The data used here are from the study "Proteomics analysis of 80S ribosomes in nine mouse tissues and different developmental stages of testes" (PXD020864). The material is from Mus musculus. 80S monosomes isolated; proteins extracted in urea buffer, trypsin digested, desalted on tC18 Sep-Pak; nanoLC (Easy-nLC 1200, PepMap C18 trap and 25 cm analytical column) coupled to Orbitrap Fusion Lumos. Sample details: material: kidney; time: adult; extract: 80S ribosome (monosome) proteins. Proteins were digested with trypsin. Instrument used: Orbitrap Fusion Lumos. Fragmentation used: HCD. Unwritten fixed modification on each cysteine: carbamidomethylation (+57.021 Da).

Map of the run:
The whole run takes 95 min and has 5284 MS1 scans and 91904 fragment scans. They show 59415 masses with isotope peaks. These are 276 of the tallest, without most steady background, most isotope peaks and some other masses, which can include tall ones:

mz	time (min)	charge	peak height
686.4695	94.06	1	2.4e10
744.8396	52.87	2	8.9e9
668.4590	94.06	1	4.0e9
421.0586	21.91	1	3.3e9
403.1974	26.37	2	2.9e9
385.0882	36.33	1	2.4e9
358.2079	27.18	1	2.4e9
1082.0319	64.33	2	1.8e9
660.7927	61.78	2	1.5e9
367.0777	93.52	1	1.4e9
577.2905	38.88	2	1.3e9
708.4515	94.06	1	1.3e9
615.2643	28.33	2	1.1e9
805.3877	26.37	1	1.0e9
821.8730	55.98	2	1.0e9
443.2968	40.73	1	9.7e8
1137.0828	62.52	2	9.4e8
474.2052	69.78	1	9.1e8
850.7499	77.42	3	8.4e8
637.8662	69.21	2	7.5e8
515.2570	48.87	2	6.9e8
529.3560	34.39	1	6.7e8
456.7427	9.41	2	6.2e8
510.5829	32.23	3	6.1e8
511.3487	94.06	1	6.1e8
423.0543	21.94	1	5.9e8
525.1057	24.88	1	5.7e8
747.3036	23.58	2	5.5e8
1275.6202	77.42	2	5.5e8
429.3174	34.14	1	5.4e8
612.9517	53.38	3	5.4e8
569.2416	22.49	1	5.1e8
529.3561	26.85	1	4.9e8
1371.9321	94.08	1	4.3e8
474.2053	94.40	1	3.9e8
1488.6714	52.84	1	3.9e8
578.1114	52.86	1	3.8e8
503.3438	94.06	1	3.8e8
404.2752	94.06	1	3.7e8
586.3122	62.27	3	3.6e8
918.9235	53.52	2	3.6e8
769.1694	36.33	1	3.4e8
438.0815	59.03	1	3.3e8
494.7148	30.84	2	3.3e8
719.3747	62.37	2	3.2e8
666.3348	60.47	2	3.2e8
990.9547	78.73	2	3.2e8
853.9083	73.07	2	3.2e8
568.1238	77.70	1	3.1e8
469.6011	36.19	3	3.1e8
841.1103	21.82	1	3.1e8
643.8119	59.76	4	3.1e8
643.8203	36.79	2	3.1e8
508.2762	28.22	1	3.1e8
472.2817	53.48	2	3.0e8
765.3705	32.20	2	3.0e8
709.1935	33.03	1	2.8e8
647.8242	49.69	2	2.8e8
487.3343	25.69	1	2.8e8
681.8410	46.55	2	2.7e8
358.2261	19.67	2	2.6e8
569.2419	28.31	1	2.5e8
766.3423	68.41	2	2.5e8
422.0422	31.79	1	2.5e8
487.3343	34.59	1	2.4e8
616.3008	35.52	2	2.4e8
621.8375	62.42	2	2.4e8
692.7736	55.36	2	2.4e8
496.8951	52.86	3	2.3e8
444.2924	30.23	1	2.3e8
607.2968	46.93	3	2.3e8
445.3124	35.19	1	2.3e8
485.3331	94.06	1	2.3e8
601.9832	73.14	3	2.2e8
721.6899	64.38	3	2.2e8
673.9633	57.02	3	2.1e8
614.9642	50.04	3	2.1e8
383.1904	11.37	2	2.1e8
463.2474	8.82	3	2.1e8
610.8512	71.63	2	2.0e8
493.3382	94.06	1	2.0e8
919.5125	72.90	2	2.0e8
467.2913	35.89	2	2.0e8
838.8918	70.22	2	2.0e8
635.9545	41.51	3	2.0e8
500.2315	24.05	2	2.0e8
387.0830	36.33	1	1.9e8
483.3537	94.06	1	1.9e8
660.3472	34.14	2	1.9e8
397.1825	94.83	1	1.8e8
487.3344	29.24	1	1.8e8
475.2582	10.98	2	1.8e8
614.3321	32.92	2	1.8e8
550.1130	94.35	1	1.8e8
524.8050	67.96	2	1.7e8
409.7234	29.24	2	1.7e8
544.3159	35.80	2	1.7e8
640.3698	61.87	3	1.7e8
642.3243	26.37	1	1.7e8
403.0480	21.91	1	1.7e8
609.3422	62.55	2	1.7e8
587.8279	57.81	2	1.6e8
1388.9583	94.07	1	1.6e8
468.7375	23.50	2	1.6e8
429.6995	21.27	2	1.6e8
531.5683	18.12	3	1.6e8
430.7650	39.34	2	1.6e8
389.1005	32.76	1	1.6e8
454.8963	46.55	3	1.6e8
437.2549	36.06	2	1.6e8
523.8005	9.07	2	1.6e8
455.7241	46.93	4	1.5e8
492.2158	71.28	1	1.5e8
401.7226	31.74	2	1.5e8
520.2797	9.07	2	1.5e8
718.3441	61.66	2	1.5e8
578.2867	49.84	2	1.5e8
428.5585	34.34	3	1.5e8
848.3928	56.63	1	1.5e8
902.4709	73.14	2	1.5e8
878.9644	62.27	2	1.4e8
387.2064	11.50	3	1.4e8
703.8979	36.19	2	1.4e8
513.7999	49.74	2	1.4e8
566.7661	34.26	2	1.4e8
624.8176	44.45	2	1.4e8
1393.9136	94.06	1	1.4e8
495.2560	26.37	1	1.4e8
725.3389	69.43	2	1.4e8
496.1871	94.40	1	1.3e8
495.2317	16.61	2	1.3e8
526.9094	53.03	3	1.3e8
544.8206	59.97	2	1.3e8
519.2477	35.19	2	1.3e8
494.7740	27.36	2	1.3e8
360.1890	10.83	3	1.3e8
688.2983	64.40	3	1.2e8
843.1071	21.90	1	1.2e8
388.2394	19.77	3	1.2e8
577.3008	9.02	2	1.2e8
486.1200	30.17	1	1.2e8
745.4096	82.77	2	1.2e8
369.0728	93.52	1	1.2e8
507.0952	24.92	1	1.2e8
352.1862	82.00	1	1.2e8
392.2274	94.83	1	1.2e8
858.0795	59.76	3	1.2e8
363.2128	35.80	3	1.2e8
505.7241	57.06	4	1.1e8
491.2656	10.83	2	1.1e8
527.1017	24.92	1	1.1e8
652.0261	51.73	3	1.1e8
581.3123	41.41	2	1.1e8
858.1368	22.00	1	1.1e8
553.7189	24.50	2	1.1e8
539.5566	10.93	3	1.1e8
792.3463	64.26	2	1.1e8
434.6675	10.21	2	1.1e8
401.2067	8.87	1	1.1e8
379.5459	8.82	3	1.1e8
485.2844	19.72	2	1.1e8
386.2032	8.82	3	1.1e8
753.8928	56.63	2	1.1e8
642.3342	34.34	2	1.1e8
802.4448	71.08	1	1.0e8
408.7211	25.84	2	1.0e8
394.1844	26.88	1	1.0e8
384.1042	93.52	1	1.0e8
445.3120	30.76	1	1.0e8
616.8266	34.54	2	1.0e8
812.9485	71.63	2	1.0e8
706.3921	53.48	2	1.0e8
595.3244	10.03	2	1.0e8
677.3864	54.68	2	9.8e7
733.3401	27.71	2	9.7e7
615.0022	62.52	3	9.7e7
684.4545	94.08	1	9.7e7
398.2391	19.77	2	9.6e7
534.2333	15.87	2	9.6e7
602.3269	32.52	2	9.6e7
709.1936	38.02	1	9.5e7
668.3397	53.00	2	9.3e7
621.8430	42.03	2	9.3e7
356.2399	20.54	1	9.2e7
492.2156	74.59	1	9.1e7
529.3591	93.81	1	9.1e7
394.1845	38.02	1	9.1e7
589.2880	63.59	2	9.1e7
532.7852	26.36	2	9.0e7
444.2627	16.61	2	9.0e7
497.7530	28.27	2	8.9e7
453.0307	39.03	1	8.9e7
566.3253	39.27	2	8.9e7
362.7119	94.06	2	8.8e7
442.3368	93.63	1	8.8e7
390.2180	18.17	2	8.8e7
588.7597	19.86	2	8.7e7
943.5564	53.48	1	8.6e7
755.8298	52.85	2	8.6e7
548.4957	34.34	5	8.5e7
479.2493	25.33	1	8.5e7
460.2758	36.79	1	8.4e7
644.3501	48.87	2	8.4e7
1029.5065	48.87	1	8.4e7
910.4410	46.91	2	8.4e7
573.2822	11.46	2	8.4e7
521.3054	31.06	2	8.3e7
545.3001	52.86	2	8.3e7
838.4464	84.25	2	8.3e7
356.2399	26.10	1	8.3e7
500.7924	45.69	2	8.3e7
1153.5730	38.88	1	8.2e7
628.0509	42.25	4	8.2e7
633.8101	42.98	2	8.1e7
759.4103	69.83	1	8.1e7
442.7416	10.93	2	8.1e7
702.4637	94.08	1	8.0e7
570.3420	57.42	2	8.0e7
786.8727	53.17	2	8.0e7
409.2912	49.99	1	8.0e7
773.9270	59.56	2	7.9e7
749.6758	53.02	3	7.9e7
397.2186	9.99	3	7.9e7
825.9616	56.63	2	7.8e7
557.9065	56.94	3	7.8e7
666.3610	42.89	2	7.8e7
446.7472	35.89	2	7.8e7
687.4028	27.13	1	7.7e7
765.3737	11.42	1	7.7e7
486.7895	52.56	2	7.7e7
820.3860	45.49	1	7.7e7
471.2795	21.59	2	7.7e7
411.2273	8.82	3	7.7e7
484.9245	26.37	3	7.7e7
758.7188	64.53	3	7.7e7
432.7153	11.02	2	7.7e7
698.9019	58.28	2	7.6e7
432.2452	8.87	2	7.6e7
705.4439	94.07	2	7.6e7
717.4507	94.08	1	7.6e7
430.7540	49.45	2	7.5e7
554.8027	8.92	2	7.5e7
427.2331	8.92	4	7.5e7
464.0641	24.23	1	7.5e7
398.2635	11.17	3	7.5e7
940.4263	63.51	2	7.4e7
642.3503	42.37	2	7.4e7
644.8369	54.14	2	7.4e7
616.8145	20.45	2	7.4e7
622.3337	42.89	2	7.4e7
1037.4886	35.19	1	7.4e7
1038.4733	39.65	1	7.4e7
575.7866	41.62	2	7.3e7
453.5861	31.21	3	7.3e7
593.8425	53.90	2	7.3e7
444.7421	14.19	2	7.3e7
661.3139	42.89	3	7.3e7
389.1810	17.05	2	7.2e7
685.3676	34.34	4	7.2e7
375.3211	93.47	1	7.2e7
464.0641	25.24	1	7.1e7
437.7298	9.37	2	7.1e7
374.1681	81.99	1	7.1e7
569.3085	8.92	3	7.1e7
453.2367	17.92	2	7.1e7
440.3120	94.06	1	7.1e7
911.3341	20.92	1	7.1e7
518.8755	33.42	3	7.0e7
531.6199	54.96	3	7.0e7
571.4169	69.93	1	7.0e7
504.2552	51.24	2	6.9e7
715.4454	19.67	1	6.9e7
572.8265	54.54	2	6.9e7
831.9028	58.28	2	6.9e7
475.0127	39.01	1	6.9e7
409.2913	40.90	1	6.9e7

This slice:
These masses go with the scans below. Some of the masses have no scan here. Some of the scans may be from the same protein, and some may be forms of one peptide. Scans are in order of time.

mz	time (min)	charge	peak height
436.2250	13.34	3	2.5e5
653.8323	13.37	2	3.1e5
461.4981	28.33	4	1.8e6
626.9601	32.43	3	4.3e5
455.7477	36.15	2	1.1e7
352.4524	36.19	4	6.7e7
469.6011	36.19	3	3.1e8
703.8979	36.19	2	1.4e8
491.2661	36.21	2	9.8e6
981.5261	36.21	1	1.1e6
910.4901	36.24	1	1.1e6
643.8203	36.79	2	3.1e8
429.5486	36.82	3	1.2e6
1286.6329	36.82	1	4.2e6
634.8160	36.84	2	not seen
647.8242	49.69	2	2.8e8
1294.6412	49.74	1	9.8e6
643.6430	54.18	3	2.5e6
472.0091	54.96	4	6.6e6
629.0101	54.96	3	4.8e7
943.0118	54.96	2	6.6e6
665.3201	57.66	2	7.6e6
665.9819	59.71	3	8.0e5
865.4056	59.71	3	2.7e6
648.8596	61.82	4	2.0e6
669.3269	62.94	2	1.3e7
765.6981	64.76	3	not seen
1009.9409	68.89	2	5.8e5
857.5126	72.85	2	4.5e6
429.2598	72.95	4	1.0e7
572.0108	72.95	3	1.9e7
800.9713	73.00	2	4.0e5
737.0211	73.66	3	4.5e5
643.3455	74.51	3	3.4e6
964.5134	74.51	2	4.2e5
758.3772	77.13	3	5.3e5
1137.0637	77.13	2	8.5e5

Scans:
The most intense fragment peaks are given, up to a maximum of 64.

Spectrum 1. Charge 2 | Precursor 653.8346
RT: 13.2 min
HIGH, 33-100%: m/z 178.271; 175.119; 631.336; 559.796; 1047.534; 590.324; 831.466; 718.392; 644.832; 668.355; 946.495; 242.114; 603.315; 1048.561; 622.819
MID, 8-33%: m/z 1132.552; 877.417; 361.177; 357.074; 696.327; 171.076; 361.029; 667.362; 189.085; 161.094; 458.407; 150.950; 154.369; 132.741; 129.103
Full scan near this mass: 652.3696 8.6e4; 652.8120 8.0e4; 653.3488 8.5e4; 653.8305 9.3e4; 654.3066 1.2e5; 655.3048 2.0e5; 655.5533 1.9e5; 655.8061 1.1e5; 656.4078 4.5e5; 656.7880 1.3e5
ID: TSATDLQTKADR - very strong, 99%
From: 3'(2'),5'-bisphosphate nucleotidase 1 (Bpnt1, Q9Z0S1)
Fragment ions:
a2	161.094
b2-18	171.076
y1	175.119
b2	189.085
b3-18	242.114
b4	361.177
y10(2+)	559.796
y5	590.324
y11(2+)	603.315
p-18(2+)	644.832
y6	718.392
y7	831.466
b9	946.495
y9	1047.534
b11	1132.552

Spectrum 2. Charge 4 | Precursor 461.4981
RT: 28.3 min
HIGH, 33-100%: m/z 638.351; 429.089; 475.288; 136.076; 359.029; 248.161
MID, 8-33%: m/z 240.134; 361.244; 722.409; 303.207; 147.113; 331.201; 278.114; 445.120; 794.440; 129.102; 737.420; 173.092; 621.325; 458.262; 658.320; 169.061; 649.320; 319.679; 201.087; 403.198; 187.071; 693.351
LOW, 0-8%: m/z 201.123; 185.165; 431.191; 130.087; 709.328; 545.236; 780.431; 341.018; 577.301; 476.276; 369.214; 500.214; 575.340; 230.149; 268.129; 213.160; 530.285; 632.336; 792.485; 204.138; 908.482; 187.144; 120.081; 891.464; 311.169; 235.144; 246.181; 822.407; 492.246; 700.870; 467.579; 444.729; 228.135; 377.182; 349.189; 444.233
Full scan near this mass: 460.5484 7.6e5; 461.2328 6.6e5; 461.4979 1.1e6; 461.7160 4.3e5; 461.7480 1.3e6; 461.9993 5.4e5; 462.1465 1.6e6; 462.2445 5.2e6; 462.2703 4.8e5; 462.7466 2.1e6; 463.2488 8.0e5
ID: LTDIHGNALQYNKEVK - very strong, 99%
From: 3'(2'),5'-bisphosphate nucleotidase 1 (Bpnt1, Q9Z0S1)
Fragment ions:
y1-18	129.102
y1-17	130.087
imm(Y)	136.076
y1	147.113
a2	187.144
y2	246.181
b8-17(2+)	403.198
y12(3+)	467.579
y15(3+)	577.301
y11(2+)	632.336
y12(2+)	700.870
y6	780.431
b8	822.407
y7-17	891.464
y7	908.482
Another precursor seems to contribute: EGVYNLTK, charge 2, m/z 462.25; its peaks: b2 187.071, y2 248.161, y3 361.244, y4 475.288, y5 638.351, y6 737.420, y7 794.440

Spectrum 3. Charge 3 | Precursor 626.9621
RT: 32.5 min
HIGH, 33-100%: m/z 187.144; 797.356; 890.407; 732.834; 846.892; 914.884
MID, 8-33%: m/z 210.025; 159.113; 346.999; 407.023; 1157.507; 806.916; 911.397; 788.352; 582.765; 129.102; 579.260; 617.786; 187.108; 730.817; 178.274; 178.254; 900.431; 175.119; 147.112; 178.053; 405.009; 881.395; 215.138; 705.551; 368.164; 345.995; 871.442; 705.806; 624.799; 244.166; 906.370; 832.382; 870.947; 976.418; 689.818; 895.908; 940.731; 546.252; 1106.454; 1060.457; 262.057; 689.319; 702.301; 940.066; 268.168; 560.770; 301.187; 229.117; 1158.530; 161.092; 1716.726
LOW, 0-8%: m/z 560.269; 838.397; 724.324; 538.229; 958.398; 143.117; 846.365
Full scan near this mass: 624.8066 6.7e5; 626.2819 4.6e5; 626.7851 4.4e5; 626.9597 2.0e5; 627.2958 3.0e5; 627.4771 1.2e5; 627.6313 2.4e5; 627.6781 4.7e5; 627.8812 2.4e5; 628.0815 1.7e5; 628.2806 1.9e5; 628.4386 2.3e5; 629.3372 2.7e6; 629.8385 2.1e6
ID: VSVESEESYSHWQRR - very strong, 99%
From: Sulfite oxidase, mitochondrial (Suox, Q8R086)
Fragment ions:
a2	159.113
y1	175.119
b2	187.108
b3-18	268.168
y9(2+)	624.799
y10(2+)	689.319
y10(2+)+i	689.818
y11-17(2+)	724.324
y11(2+)	732.834
y12-18(2+)	788.352
y12(2+)	797.356
y13(2+)	846.892
y14-18(2+)	881.395
y14(2+)	890.407

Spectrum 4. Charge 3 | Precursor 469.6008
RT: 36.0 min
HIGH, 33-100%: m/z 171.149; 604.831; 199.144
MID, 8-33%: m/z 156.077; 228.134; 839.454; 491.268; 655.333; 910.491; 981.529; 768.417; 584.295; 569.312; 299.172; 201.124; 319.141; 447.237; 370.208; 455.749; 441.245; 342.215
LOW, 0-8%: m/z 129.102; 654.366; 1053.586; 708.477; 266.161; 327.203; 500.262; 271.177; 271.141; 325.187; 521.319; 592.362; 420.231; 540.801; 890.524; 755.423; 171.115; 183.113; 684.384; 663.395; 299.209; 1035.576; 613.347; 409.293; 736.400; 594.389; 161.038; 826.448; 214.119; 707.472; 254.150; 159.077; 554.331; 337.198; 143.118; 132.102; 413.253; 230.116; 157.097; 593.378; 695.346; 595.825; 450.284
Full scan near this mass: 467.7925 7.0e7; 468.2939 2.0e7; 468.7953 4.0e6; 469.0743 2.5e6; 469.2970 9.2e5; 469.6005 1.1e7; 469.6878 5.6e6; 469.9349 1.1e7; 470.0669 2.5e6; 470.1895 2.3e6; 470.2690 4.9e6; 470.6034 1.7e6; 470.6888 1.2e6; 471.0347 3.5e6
ID: VVAGVAAALAHKYH - very strong, 99%
From: Beta-globin (Hbb-bs, A8DUK4)
Fragment ions:
int. GV-28	129.102
int. VA-28	143.118
y1	156.077
int. GV	157.097
int. VA	171.115
a2	171.149
b2	199.144
int. AAA	214.119
int. VAG	228.134
int. HK	266.161
int. AGVA	299.172
a4	299.209
y2	319.141
b4	327.203
int. AHK	337.198
y7(2+)	420.231
y3	447.237
int. LAHK	450.284
y8(2+)	455.749
y9(2+)	491.268
int. AHKY	500.262
y10(2+)	540.801
y11(2+)	569.312
y4	584.295
y12(2+)	604.831
y13(2+)	654.366
y5	655.333
y6	768.417
y7	839.454
y8	910.491
y9	981.529

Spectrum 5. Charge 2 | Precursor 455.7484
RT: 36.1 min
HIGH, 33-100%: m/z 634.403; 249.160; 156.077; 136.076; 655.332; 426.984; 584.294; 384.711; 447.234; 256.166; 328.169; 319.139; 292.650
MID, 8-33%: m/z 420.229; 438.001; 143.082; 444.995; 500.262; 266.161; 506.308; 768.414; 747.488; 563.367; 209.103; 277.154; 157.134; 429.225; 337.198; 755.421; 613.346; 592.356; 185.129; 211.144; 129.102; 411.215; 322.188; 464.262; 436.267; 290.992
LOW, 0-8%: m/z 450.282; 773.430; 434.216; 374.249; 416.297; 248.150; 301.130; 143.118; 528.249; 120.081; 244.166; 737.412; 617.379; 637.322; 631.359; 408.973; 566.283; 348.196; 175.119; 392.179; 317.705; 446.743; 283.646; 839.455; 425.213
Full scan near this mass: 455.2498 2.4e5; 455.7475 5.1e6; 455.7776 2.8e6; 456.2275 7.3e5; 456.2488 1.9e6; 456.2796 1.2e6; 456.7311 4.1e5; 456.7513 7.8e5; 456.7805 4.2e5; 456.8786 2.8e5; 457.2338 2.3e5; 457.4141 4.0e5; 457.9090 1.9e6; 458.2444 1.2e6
Against scan 4, the neutral mass is about 496.30 Da lighter. The peaks in common include scan 4's y1, y2, y3, y4, y5, y6, y7 and y7(2+). Shifted by that mass, divided by the ion's charge: that scan's y10(2+) to 292.650 (y4(2+) here).
ID: AALAHKYH - very strong, 99%
From: Beta-globin (Hbb-bs, A8DUK4)
Fragment ions:
imm(Y)	136.076
b2	143.082
y1	156.077
int. AL-28	157.134
int. AL	185.129
int. AH	209.103
b3	256.166
int. HK	266.161
y4(2+)	292.650
y2-18	301.130
y2	319.139
int. LAH	322.188
y5(2+)	328.169
int. AHK	337.198
y6(2+)	384.711
y7(2+)	420.229
y3-18	429.225
a5	436.267
p-18(2+)	446.743
y3	447.234
int. LAHK	450.282
b5	464.262
int. AHKY	500.262
y4-18	566.283
y4	584.294
b6	592.356
y5	655.332
b7-18	737.412
b7	755.421
y6	768.414
y7	839.455

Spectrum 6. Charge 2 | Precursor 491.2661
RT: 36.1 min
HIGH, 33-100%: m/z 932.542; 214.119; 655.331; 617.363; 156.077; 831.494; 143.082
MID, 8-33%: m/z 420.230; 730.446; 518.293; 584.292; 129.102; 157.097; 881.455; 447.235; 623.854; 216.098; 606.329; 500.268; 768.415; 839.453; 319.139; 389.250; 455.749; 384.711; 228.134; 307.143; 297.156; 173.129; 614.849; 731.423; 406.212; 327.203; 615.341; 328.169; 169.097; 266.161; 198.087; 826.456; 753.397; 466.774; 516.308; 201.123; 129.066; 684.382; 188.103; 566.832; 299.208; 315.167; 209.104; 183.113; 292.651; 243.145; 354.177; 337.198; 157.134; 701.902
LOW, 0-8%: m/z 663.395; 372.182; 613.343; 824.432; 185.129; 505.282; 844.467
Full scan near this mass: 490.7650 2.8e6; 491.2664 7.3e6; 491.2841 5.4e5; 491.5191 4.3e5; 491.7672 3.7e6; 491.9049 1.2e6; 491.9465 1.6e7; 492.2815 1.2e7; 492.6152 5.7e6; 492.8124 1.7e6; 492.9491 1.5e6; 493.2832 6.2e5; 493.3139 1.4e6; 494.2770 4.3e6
Compared with scan 5, this peptide measures about 71.04 Da heavier. The peaks in common include that scan's y4, y4(2+), y5, y5(2+), y6, y6(2+), y7 and y7(2+). Moved by the same mass: that scan's b3 to 327.203 (b4 here), b6 to 663.395 (b7 here), b7 to 826.456 (b8 here).
ID: AAALAHKYH - very strong, 99%
From: Beta-globin (Hbb-bs, A8DUK4)
Fragment ions:
b2	143.082
y1	156.077
b3	214.119
y4(2+)	292.651
a4	299.208
y2	319.139
b4	327.203
y5(2+)	328.169
int. AHK	337.198
y6(2+)	384.711
y7(2+)	420.230
y3	447.235
y8(2+)	455.749
y4	584.292
y5	655.331
b7	663.395
y6	768.415
b8	826.456
y7	839.453

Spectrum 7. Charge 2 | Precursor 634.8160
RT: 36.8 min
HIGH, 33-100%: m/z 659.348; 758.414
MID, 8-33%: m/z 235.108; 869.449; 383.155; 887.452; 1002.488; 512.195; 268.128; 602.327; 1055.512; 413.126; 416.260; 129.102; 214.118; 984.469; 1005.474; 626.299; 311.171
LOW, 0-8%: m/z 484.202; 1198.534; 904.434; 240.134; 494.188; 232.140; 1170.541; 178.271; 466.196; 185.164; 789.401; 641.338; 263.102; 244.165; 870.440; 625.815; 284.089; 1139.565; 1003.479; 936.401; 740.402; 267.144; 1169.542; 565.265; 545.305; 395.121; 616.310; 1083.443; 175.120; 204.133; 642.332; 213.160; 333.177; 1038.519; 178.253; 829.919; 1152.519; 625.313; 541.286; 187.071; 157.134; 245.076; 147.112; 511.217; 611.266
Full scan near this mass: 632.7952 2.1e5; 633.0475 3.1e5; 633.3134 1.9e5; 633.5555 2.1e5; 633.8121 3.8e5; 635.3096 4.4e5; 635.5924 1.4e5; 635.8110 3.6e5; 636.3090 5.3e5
ID: VNAD[Dehydrated]EVGGEALGR - weak, 45%; VNADE[Dehydrated]VGGEALGR - very weak, 15%; something else - weak, 40%
From: Beta-globin (Hbb-bs, A8DUK4), if the peptide is right
Fragment ions, assuming the first:
y1	175.120
int. GE	187.071
b2	214.118
y2	232.140
b3-18	267.144
b3-17	268.128
int. D[Dehydrated]EVG	383.155
y4	416.260
b5-17	494.188
b5	511.217
y5	545.305
y6	602.327
p-18(2+)	625.815
p-17(2+)	626.299
y7-18	641.338
y7	659.348
y8-18	740.402
y8	758.414
y9-18	869.449
y9-17	870.440
y9	887.452
y10	984.469
y11	1055.512
y12-17	1152.519
y12	1169.542

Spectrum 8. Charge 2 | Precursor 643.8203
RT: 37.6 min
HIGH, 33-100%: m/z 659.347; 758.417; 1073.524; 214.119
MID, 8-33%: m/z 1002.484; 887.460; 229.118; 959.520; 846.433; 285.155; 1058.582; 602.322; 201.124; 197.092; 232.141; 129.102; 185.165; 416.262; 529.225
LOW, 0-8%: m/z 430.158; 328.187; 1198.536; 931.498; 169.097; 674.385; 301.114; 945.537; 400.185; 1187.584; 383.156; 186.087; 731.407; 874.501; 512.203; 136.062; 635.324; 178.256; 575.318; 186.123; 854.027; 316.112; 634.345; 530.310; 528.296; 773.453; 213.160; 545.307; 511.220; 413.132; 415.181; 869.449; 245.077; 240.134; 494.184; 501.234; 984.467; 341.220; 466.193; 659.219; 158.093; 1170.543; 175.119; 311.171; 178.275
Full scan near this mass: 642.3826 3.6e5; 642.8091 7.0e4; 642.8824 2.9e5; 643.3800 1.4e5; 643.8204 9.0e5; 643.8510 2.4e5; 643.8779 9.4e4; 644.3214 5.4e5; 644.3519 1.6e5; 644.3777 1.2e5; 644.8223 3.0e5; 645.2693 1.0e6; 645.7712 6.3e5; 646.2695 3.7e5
ID: VNADEVGGEALGR - very strong, 99%
From: Beta-globin (Hbb-bs, A8DUK4)
Fragment ions:
y1-17	158.093
y1	175.119
int. NA	186.087
a2	186.123
b2-17	197.092
int. EV-28	201.124
b2	214.119
int. EV	229.118
y2	232.141
int. DE	245.077
b3	285.155
int. NAD	301.114
int. ADE	316.112
b4-17	383.156
b4	400.185
int. ADEV	415.181
y4	416.262
int. NADE	430.158
a5	501.234
b5-18	511.220
b5-17	512.203
b5	529.225
y5	545.307
y6	602.322
y7	659.347
y8	758.417
y9-18	869.449
y9	887.460
y10-18	984.467
y10	1002.484
y11	1073.524
y12-17	1170.543
y12	1187.584
Another precursor seems to contribute: VLQATVVAVGSGGK, charge 2, m/z 643.38; its peaks: b2 213.160, b3 341.220, y7 575.318, y8 674.385, y9 773.453, y10 874.501, y11 945.537

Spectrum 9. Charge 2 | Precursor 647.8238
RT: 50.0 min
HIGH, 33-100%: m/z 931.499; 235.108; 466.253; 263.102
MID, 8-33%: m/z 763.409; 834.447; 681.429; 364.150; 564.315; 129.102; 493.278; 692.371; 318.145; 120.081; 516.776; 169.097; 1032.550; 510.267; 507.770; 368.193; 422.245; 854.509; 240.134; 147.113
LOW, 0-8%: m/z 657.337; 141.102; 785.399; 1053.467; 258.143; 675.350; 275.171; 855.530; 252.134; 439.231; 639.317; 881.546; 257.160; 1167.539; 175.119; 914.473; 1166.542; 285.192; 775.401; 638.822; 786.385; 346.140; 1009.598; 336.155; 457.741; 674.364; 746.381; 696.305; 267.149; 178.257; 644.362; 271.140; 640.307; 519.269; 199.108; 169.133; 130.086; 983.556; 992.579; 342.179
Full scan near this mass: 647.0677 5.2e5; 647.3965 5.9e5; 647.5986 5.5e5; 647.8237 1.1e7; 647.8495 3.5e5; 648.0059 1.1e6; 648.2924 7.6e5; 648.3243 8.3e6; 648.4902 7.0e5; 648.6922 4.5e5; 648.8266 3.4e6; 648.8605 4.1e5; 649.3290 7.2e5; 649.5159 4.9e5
ID: DFTPAAQAAFQK - very strong, 99%
From: Beta-globin (Hbb-bs, A8DUK4) (or a close relative)
Fragment ions:
imm(F)	120.081
y1-18	129.102
y1-17	130.086
int. PA-28	141.102
y1	147.113
int. PA	169.097
int. TP	199.108
a2	235.108
int. PAA	240.134
y2-18	257.160
y2-17	258.143
b2	263.102
int. AAQ	271.140
y2	275.171
a3	336.155
int. AAQA	342.179
b3-18	346.140
b3	364.150
int. PAAQ	368.193
int. PAAQA	439.231
y9-17(2+)	457.741
y9(2+)	466.253
y4	493.278
y10-18(2+)	507.770
int. PAAQAA	510.267
y10(2+)	516.776
y5	564.315
p-18(2+)	638.822
p-17(2+)	639.317
y6-17	675.350
y6	692.371
y7-17	746.381
y7	763.409
y8	834.447
y9-17	914.473
y9	931.499
y10	1032.550

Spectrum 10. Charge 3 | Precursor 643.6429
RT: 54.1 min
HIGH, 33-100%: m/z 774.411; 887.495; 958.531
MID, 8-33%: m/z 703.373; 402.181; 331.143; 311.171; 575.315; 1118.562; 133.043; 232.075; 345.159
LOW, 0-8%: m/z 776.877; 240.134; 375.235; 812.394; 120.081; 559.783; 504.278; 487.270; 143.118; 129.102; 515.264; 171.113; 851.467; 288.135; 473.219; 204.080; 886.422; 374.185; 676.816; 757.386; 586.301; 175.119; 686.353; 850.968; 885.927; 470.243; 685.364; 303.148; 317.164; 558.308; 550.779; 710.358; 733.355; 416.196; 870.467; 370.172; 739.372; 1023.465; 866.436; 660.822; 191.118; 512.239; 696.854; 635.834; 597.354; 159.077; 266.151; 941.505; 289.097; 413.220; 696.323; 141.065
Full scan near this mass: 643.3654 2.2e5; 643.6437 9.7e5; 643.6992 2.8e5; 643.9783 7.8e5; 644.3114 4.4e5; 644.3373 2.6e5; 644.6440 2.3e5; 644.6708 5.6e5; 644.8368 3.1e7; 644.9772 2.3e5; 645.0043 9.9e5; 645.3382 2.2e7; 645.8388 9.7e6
ID: GTFASLSELHCDKLHVD - strong, 90%
From: Beta-globin (Hbb-bs, A8DUK4) (or a close relative)
Fragment ions:
imm(F)	120.081
imm(C(cam))	133.043
b2-18	141.065
b2	159.077
b3-18	288.135
y3	370.172
y8(2+)	512.239
y9-18(2+)	559.783
y11(2+)	676.816
y12(2+)	733.355
y13(2+)	776.877
y14(2+)	812.394
y15(2+)	885.927
y7	886.422
y8	1023.465

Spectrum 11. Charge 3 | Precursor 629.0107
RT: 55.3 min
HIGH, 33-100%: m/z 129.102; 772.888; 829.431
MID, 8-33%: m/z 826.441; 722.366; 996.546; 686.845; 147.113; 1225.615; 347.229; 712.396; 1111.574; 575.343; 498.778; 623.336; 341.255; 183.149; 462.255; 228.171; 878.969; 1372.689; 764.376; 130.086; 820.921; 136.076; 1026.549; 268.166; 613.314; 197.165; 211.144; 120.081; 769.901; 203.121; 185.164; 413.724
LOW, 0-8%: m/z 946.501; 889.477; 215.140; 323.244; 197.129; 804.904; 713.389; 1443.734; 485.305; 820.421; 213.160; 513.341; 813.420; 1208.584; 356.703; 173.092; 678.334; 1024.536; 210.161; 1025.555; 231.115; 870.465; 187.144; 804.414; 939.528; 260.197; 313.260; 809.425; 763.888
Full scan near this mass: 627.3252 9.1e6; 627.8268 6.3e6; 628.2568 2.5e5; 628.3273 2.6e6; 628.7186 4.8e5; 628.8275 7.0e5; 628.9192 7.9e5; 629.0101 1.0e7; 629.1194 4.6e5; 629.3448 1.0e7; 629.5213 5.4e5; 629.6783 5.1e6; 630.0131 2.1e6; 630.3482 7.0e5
ID: KVITAFNDGLNHLDSLK - very strong, 99%
From: Beta-globin (Hbb-bs, A8DUK4)
Fragment ions:
imm(F)	120.081
y1-18	129.102
y1-17	130.086
y1	147.113
int. TA	173.092
int. VI-28	185.164
int. IT-28	187.144
int. IT-18	197.129
b2-18	210.161
b2-17	211.144
int. VI	213.160
int. IT	215.140
b2	228.171
y2	260.197
a3	313.260
b3-18	323.244
b3	341.255
y3	347.229
y6(2+)	356.703
y7(2+)	413.724
y4	462.255
y9(2+)	498.778
b5	513.341
y5	575.343
y11(2+)	613.314
p-17(3+)	623.336
y12-17(2+)	678.334
y12(2+)	686.845
y6	712.396
y13(2+)	722.366
y14-18(2+)	763.888
y14-17(2+)	764.376
b14(2+)	769.901
y14(2+)	772.888
b15-18(2+)	804.414
b15-17(2+)	804.904
y7-17	809.425
b15(2+)	813.420
y15-18(2+)	820.421
y15-17(2+)	820.921
y7	826.441
y15(2+)	829.431
y16(2+)	878.969
b8	889.477
y8	939.528
b9	946.501
y9	996.546
y10	1111.574
y11-17	1208.584
y11	1225.615
y12	1372.689
y13	1443.734

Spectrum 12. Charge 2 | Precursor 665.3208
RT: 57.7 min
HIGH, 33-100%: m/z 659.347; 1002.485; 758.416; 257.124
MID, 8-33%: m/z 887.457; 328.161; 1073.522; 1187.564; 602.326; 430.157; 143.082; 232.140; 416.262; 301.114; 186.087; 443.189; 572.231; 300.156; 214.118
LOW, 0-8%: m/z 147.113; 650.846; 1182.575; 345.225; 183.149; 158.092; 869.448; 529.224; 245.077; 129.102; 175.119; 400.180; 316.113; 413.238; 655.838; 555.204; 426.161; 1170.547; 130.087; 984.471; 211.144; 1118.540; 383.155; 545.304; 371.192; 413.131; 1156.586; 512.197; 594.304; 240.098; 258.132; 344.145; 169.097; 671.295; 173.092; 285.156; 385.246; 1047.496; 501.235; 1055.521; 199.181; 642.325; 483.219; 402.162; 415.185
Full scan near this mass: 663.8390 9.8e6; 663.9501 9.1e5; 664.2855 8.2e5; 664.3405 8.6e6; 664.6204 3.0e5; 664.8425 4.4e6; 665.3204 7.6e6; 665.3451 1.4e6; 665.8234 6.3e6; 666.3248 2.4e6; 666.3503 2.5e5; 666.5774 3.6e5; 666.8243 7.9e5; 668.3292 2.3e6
Against scan 8, this peptide measures about 43.00 Da heavier. Recurring here: that scan's y5, y6, y7, y8, y9, y10, y11 and y12. Shifted by that mass: scan 8's b2 to 257.124, b3 to 328.161, b4 to 443.189, b5 to 572.231.
ID: [Carbamyl]-VNADEVGGEALGR - moderate, 75%; something else - very weak, 25%
From: Beta-globin (Hbb-bs, A8DUK4), if the peptide is right
Fragment ions:
b1	143.082
y1-17	158.092
y1	175.119
int. NA	186.087
int. VGG	214.118
y2	232.140
b2-17	240.098
int. DE	245.077
b2	257.124
int. NAD	301.114
int. ADE	316.113
b3	328.161
int. DEV	344.145
y3	345.225
int. GEAL	371.192
int. ADEV	415.185
y4	416.262
b4-17	426.161
int. NADE	430.157
b4	443.189
y5	545.304
b5-17	555.204
b5	572.231
y6	602.326
y7-17	642.325
y7	659.347
b6	671.295
y8	758.416
y9-18	869.448
y9	887.457
y10-18	984.471
y10	1002.485
y11-18	1055.521
y11	1073.522
y12-17	1170.547
y12	1187.564

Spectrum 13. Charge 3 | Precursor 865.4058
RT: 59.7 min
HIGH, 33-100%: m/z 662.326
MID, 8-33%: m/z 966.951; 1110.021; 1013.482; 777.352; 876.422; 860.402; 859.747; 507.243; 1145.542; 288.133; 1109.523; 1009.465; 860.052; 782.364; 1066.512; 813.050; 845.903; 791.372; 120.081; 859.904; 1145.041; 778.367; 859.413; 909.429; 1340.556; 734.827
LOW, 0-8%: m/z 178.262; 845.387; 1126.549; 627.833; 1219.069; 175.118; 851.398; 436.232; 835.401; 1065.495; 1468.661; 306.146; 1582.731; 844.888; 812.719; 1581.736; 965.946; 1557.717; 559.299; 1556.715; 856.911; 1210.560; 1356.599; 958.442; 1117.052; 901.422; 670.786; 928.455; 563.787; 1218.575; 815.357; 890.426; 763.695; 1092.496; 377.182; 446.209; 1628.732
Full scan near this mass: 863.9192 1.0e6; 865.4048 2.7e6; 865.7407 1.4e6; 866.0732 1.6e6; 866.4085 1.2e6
Relative to scan 10, the neutral mass is about 665.29 Da heavier. Moved by the same mass, divided by the ion's charge: scan 10's y11(2+) to 1009.465 (y16(2+) here), y13(2+) to 1109.523 (y18(2+) here), y14(2+) to 1145.041 (y19(2+) here), y15(2+) to 1218.575 (y20(2+) here).
ID: GTFASLSELHCDKLHVDPENFR with a sodium ion in place of a proton (+21.982 Da) (unlocalised) - strong, 90%
From: Beta-globin (Hbb-bs, A8DUK4) (or a close relative)
Fragment ions:
imm(F)	120.081
y1	175.118
b3-18	288.133
b3	306.146
b4	377.182
y3	436.232
b5-18	446.209
y8(2+)	507.243
y9(2+)	563.787
y10(2+)	627.833
y5	662.326
b12(2+)	670.786
b13(2+)	734.827
y19(3+)	763.695
y6	777.352
b14-18(2+)	782.364
b14(2+)	791.372
y20(3+)	812.719
y20(3+)+i	813.050
b8	815.357
b15-17(2+)	851.398
p-18(3+)	859.413
p-18(3+)+i	859.747
b15(2+)	859.904
b15(2+)+i	860.402
y7	876.422
y14(2+)	890.426
b16(2+)	909.429
b17-17(2+)	958.442
y15(2+)	965.946
b17(2+)	966.951
y16(2+)	1009.465
y8	1013.482
b10	1065.495
y18(2+)	1109.523
y18(2+)+i	1110.021
y19(2+)	1145.041
y19(2+)+i	1145.542
b21(2+)	1210.560
y20(2+)	1218.575
y20(2+)+i	1219.069
b12	1340.556
b13	1468.661
b14	1581.736
b14+i	1582.731

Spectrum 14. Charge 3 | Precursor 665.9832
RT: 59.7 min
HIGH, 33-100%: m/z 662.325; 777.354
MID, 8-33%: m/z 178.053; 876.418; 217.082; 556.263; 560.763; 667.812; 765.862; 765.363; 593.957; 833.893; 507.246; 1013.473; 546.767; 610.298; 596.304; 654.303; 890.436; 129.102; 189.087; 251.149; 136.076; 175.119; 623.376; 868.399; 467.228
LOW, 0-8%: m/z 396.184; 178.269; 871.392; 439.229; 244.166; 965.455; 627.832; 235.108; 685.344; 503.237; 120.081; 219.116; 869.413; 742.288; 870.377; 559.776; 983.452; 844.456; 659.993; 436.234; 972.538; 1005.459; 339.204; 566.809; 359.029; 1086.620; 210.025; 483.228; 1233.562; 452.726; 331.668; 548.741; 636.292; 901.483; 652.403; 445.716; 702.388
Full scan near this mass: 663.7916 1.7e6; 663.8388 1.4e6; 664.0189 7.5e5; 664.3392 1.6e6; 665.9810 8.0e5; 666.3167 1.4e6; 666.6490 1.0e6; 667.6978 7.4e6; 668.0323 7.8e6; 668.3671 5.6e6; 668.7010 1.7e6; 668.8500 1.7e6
Against scan 13, this peptide measures about 598.27 Da lighter. The two peak together, so the shorter may have broken off the longer in the ion source. Shared peaks include scan 13's y3, y5, y6, y7, y8, y8(2+), y10(2+) and y14(2+). Shifted by that mass, divided by the ion's charge: scan 13's b10 to 467.228 (b4 here), b12 to 742.288 (b6 here), b13 to 870.377 (b7 here), b14 to 983.452 (b8 here), b15(2+) to 560.763 (b9(2+) here).
ID: SELHCDKLHVDPENFR - very strong, 99%
From: Beta-globin (Hbb-bs, A8DUK4) (or a close relative)
Fragment ions:
imm(F)	120.081
y1	175.119
a2	189.087
b2	217.082
int. LH	251.149
y5(2+)	331.668
y3	436.234
a4	439.229
b4	467.228
b8-18(2+)	483.228
y8(2+)	507.246
y13(3+)	556.263
b9(2+)	560.763
y14(3+)	593.957
b10(2+)	610.298
y10(2+)	627.832
y5	662.325
b11(2+)	667.812
y11(2+)	685.344
b6	742.288
y12(2+)	765.363
y12(2+)+i	765.862
y6	777.354
y13(2+)	833.893
b7	870.377
y7	876.418
y14(2+)	890.436
b8-18	965.455
b8	983.452
y8	1013.473

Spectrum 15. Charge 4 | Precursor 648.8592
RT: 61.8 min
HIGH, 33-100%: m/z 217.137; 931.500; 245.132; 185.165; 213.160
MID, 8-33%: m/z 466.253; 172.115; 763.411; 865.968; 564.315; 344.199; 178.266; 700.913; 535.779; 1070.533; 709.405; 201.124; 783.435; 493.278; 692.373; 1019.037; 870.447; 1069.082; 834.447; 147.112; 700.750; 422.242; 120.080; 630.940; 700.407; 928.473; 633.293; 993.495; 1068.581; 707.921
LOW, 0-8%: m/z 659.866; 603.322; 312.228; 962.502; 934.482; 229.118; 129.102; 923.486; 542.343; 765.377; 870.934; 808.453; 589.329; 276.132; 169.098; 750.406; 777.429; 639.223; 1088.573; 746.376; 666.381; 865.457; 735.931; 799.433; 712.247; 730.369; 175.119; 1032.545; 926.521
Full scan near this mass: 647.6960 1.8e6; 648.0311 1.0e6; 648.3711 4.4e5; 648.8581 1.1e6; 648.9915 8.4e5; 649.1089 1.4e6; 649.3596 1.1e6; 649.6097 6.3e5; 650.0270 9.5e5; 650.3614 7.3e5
Relative to scan 9, this peptide measures about 1297.77 Da heavier. Recurring here: scan 9's y4, y5, y6, y7, y8, y9, y9(2+) and y10.
ID: MIVIVLGHHLGKDFTPAAQAAFQK - very strong, 99%
From: Beta-globin (Hbb-bs, A8DUK4)
Fragment ions:
imm(F)	120.080
y1-18	129.102
y1	147.112
int. PA	169.098
int. IV-28	185.165
int. IV	213.160
a2	217.137
b2	245.132
int. FQ	276.132
int. VIV	312.228
b3	344.199
y3	422.242
y9(2+)	466.253
y4	493.278
y5	564.315
y6	692.373
y7-17	746.376
y21(3+)	750.406
y7	763.411
y22(3+)	783.435
y8	834.447
y16(2+)	865.457
y9	931.500
y18(2+)	962.502
y19(2+)	1019.037
y10	1032.545
y20(2+)	1068.581
y20(2+)+i	1069.082

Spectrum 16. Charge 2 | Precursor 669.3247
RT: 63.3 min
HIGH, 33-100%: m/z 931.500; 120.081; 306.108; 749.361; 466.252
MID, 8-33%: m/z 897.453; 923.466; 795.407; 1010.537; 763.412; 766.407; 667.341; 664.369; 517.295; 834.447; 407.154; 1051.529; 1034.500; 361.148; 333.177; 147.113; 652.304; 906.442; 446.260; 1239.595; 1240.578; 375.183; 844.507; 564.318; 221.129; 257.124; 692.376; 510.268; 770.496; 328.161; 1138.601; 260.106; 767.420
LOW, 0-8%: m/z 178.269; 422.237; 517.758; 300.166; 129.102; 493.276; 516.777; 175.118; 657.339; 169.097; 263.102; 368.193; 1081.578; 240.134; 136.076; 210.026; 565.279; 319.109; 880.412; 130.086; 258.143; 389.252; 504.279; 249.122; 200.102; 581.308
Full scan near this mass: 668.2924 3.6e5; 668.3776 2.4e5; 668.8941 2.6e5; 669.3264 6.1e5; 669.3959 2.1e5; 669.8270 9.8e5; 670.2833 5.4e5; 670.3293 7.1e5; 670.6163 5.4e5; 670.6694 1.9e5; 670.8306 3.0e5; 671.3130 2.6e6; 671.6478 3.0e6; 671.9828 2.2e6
Compared with scan 9, the neutral mass is about 43.00 Da heavier. Shared peaks include that scan's y4, y5, y6, y7, y8, y9, y9(2+) and y10(2+). Moved by the same mass: scan 9's b2 to 306.108, b3 to 407.154.
ID: [Carbamyl]-DFTPAAQAAFQK - moderate, 80%; something else - very weak, 20%
From: Beta-globin (Hbb-bs, A8DUK4) (or a close relative), if the peptide is right
Fragment ions:
imm(F)	120.081
y1-18	129.102
y1-17	130.086
y1	147.113
int. PAA	240.134
y2-17	258.143
b2	306.108
int. PAAQ	368.193
b3	407.154
y3	422.237
y9(2+)	466.252
y4	493.276
int. PAAQAA	510.268
y10(2+)	516.777
y5	564.318
y11-18(2+)	581.308
y6	692.376
y7	763.412
y8	834.447
y9	931.500

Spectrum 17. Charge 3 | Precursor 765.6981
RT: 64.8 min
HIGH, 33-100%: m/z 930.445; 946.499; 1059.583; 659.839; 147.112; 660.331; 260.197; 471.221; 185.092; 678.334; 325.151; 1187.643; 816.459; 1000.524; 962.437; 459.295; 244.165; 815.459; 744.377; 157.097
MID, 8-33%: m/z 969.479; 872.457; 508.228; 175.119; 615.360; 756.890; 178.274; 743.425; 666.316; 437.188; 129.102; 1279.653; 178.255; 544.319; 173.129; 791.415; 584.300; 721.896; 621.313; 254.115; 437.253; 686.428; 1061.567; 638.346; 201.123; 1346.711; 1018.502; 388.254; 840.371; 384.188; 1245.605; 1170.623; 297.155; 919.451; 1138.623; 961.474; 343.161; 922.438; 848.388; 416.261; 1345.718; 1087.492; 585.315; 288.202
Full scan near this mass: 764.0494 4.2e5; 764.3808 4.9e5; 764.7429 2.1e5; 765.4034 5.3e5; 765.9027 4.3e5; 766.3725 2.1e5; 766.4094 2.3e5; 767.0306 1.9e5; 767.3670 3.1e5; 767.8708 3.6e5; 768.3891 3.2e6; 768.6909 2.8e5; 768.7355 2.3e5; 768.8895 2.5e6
ID: [Carbamyl]-GHQAALGLMEDEQEQAQQLR - strong, 85%; something else - very weak, 15%
From: Secernin-2 (Scrn2, Q8VCA8)
Fragment ions:
y1	175.119
y2	288.202
y3	416.261
b4	437.188
b5	508.228
y4	544.319
y5	615.360
b6	621.313
b7-18	660.331
b7	678.334
y6	743.425
b8	791.415
y7	872.457
b9	922.438
y8	1000.524

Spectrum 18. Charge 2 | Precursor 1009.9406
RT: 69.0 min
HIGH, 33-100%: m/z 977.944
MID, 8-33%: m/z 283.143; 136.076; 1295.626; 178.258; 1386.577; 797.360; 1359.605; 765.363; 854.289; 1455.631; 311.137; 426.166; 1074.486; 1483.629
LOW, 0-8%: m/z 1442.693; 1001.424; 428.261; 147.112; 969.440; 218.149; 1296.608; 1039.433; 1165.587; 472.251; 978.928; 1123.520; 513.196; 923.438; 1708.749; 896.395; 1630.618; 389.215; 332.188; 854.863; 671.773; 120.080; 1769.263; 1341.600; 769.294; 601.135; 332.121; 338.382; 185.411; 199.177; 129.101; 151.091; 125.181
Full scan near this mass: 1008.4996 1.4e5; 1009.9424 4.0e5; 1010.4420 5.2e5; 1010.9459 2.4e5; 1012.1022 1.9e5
ID: YFDSFGDLSSASAIM[Oxidation]GNAK plus a sodium ion in place of a proton (+21.982 Da), site not determined - strong, 90%
From: Beta-globin (Hbb-bs, A8DUK4)
Fragment ions:
imm(F)	120.080
y1-18	129.101
imm(Y)	136.076
y1	147.112
y2	218.149
a2	283.143
b2	311.137
y3	332.188
y4	389.215
b3	426.166
y5-64	472.251
b4	513.196
y16-64(2+)	765.363
y16(2+)	797.360
b7	854.289
y17(2+)	854.863
p-64(2+)	977.944
p-17(2+)	1001.424
y12	1165.587
y14-18	1341.600
y14	1359.605
a14	1455.631
b14	1483.629
y17	1708.749

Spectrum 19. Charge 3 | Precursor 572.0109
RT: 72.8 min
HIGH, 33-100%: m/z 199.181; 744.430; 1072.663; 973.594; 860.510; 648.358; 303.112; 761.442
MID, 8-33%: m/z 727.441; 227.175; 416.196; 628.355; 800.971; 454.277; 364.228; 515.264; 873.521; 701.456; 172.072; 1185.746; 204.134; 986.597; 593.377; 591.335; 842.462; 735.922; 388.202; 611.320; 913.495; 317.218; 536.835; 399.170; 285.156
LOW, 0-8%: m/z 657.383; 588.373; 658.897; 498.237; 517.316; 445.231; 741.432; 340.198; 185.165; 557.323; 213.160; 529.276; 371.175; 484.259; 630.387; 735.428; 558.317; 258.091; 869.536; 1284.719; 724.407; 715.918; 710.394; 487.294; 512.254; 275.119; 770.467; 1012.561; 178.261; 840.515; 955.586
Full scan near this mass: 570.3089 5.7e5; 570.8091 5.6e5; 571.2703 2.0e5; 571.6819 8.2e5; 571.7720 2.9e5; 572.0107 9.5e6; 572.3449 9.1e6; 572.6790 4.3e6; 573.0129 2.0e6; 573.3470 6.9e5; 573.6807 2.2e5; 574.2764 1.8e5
ID: LLGNMIVIVLGHHLGK - very strong, 99%
From: Beta-globin (Hbb-bs, A8DUK4)
Fragment ions:
int. GN	172.072
int. IV-28	185.165
a2	199.181
y2	204.134
int. IV	213.160
b2	227.175
int. LGN	285.156
int. GNM	303.112
y3	317.218
int. LGNM	416.196
int. LGHH	445.231
y4	454.277
b5-17	512.254
b5	529.276
y10(2+)	536.835
y5	591.335
y11(2+)	593.377
y6	648.358
y12(2+)	658.897
y13(2+)	715.918
b7-17	724.407
y14-17(2+)	735.922
b7	741.432
y14(2+)	744.430
y7	761.442
y15(2+)	800.971
y8	860.510
y9	973.594
y10	1072.663
y11	1185.746

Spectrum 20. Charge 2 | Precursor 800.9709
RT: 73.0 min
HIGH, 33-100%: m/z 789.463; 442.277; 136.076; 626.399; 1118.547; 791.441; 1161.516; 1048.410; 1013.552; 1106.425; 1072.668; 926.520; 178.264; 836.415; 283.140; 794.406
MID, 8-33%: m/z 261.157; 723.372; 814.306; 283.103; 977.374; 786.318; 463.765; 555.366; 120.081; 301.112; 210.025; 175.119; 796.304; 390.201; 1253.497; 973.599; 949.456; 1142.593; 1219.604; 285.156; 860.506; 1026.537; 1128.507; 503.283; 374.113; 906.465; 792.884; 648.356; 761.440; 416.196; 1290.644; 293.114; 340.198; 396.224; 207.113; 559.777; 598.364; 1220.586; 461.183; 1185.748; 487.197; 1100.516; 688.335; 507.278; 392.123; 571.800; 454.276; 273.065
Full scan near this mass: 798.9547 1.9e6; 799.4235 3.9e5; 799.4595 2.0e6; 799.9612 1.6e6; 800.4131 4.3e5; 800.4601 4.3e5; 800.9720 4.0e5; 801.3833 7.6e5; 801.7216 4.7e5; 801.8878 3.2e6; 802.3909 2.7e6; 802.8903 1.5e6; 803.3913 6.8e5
Relative to scan 19, this peptide measures about 113.08 Da lighter. Shared peaks include that scan's y4, y6, y7, y8, y9, y10 and y11. Shifted by that mass: that scan's b5 to 416.196 (b4 here).
ID: LGNMIVIVLGHHLGK - strong, 90%
From: Beta-globin (Hbb-bs, A8DUK4)
Fragment ions:
b3	285.156
b4	416.196
y4	454.276
y6	648.356
y7	761.440
y8	860.506
y9	973.599
y10	1072.668
y11	1185.748

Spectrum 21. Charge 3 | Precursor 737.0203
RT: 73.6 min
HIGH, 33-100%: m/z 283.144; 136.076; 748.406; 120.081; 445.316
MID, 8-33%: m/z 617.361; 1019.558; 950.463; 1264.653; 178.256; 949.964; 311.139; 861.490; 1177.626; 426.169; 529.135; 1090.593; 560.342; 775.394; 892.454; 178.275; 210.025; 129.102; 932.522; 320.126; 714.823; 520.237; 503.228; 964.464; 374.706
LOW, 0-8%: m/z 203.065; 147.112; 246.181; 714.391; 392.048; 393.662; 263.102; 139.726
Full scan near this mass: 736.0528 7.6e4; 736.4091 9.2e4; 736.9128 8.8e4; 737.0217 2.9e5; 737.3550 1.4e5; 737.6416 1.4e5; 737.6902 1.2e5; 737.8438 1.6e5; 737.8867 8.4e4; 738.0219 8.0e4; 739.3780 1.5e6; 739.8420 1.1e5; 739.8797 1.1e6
Compared with scan 18, the neutral mass is about 190.17 Da heavier. Recurring here: scan 18's b2, b3 and y1. Shifted by that mass, divided by the ion's charge: scan 18's y16(2+) to 892.454 (y18(2+) here), y17(2+) to 949.964 (y19(2+) here).
ID: YFDSFGDLSSASAIMGN[Deamidated]AKVK - very strong, 98%
From: Beta-globin (Hbb-bs, A8DUK4)
Fragment ions:
imm(F)	120.081
y1-18	129.102
imm(Y)	136.076
y1	147.112
int. DS	203.065
y2	246.181
int. FD	263.102
a2	283.144
b2	311.139
int. FGD	320.126
y7(2+)	374.706
b3	426.169
y4	445.316
y5	560.342
y6	617.361
y7	748.406
y16(2+)	775.394
y8	861.490
y18(2+)	892.454
y9	932.522
y19(2+)	949.964
y19(2+)+i	950.463
y10	1019.558
y11	1090.593
y12	1177.626
y13	1264.653

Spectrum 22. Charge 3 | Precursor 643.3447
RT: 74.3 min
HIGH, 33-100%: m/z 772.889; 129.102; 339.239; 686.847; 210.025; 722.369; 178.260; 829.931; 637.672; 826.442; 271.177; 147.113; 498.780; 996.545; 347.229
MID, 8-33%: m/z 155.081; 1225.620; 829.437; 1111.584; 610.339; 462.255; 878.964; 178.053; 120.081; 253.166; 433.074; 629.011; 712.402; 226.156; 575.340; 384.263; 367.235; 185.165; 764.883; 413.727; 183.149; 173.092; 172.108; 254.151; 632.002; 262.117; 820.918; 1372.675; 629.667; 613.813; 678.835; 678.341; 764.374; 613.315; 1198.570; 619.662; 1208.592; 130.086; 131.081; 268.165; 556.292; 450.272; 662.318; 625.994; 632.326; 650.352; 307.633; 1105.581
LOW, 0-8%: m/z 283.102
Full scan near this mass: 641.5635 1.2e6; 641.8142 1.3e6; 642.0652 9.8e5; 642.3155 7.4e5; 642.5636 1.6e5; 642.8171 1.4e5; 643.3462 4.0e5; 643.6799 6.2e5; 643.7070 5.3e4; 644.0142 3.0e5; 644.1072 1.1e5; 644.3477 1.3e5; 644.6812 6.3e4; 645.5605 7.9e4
Relative to scan 11, the neutral mass is about 43.00 Da heavier. Recurring here: that scan's y11, y11(2+), y12, y12(2+), y13(2+), y14(2+), y15(2+) and y16(2+). Shifted by that mass: scan 11's b2 to 271.177, b3 to 384.263.
ID: [Carbamyl]-KVITAFNDGLNHLDSLK - strong, 85%; K[Carbamyl]VITAFNDGLNHLDSLK - very weak, 5%
From: Beta-globin (Hbb-bs, A8DUK4)
Fragment ions, assuming the first:
imm(F)	120.081
y1-18	129.102
y1-17	130.086
y1	147.113
int. TA-18	155.081
b1	172.108
int. TA	173.092
b2-18	253.166
b2-17	254.151
int. FN	262.117
b2	271.177
y3	347.229
b3-17	367.235
b3	384.263
y7(2+)	413.727
y4	462.255
y9(2+)	498.780
y10(2+)	556.292
y5	575.340
y11(2+)	613.315
y11(2+)+i	613.813
p-17(3+)	637.672
y12-17(2+)	678.341
y12(2+)	686.847
y6	712.402
y13(2+)	722.369
y14-17(2+)	764.374
y14-17(2+)+i	764.883
y14(2+)	772.889
y15-17(2+)	820.918
y7	826.442
y15(2+)	829.437
y15(2+)+i	829.931
y16(2+)	878.964
y9	996.545
y10	1111.584
y11-17	1208.592
y11	1225.620
y12	1372.675

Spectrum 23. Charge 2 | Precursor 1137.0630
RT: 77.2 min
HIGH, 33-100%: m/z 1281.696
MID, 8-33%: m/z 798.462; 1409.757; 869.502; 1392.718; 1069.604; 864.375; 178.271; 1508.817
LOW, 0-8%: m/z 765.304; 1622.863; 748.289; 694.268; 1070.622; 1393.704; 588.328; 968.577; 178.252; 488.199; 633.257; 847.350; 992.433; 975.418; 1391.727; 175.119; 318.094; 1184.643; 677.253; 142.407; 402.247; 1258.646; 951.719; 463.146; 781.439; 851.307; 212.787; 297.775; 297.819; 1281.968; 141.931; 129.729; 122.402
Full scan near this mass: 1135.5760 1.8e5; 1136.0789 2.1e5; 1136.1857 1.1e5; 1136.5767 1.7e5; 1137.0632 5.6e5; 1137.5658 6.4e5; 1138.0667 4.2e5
ID: AVDDSYNVQPDTVAPIWNLR - very strong, 99%
From: Sulfite oxidase, mitochondrial (Suox, Q8R086)
Fragment ions:
y1	175.119
int. DDS	318.094
y3	402.247
b5	488.199
y4	588.328
b6-18	633.257
b7	765.304
y6-17	781.439
y6	798.462
b8-17	847.350
b8	864.375
y7	869.502
y8	968.577
b9	992.433
y10	1184.643
y11	1281.696
y12-17	1392.718
y12	1409.757
y13	1508.817
y14	1622.863

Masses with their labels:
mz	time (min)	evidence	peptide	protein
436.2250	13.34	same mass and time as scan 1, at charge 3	TSATDLQTKADR	Bpnt1
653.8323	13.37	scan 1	TSATDLQTKADR	Bpnt1
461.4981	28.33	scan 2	LTDIHGNALQYNKEVK	Bpnt1
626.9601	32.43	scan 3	VSVESEESYSHWQRR	Suox
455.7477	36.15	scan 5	AALAHKYH	Hbb-bs
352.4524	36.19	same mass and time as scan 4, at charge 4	VVAGVAAALAHKYH	Hbb-bs
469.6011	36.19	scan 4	VVAGVAAALAHKYH	Hbb-bs
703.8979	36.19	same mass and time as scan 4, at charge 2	VVAGVAAALAHKYH	Hbb-bs
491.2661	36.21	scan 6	AAALAHKYH	Hbb-bs
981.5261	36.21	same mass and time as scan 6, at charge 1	AAALAHKYH	Hbb-bs
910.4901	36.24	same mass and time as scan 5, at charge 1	AALAHKYH	Hbb-bs
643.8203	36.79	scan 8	VNADEVGGEALGR	Hbb-bs
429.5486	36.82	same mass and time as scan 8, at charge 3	VNADEVGGEALGR	Hbb-bs
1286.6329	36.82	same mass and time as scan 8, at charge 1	VNADEVGGEALGR	Hbb-bs
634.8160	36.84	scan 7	VNAD[Dehydrated]EVGGEALGR (only a guess)	Hbb-bs, if the peptide is right
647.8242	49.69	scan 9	DFTPAAQAAFQK	Hbb-bs (or a close relative)
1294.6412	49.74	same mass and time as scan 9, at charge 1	DFTPAAQAAFQK	Hbb-bs (or a close relative)
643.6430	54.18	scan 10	GTFASLSELHCDKLHVD	Hbb-bs (or a close relative)
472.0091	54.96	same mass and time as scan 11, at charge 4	KVITAFNDGLNHLDSLK	Hbb-bs
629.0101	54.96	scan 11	KVITAFNDGLNHLDSLK	Hbb-bs
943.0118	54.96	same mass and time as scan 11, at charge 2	KVITAFNDGLNHLDSLK	Hbb-bs
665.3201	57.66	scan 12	[Carbamyl]-VNADEVGGEALGR (uncertain)	Hbb-bs, if the peptide is right
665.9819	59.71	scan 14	SELHCDKLHVDPENFR	Hbb-bs (or a close relative)
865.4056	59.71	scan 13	GTFASLSELHCDKLHVDPENFR and a sodium ion in place of a proton (+21.982 Da), position not fixed by the fragments	Hbb-bs (or a close relative)
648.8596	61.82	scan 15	MIVIVLGHHLGKDFTPAAQAAFQK	Hbb-bs
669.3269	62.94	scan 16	[Carbamyl]-DFTPAAQAAFQK (uncertain)	Hbb-bs (or a close relative), if the peptide is right
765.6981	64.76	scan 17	[Carbamyl]-GHQAALGLMEDEQEQAQQLR	Scrn2
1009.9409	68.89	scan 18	YFDSFGDLSSASAIM[Oxidation]GNAK plus a sodium ion in place of a proton (+21.982 Da), site not determined	Hbb-bs
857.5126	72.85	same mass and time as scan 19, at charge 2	LLGNMIVIVLGHHLGK	Hbb-bs
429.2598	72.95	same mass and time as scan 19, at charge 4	LLGNMIVIVLGHHLGK	Hbb-bs
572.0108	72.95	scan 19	LLGNMIVIVLGHHLGK	Hbb-bs
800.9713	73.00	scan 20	LGNMIVIVLGHHLGK	Hbb-bs
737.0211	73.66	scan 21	YFDSFGDLSSASAIMGN[Deamidated]AKVK	Hbb-bs
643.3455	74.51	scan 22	[Carbamyl]-KVITAFNDGLNHLDSLK (site uncertain)	Hbb-bs
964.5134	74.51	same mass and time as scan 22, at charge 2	[Carbamyl]-KVITAFNDGLNHLDSLK (site uncertain)	Hbb-bs
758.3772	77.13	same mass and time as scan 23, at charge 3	AVDDSYNVQPDTVAPIWNLR	Suox
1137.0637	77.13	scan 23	AVDDSYNVQPDTVAPIWNLR	Suox

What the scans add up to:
- Scans 1 and 2: 2 peptides of 3'(2'),5'-bisphosphate nucleotidase 1 (Bpnt1, Q9Z0S1). These scans cover residues 41-52 and 262-277 of its 308 residues.
- Scans 3 and 23: 2 peptides of Sulfite oxidase, mitochondrial (Suox, Q8R086). These scans cover residues 385-399 and 511-530 of its 546 residues.
- Scans 4, 5, 6, 8, 9, 10, 11, 13, 14, 15, 18, 19, 20, 21 and 22: 14 peptides of Beta-globin (Hbb-bs, A8DUK4). These scans cover residues 19-31, 42-62 and 67-147 of its 147 residues. 4 of the peptides could also come from a close relative. Scans 7, 12 and 16 may belong here too.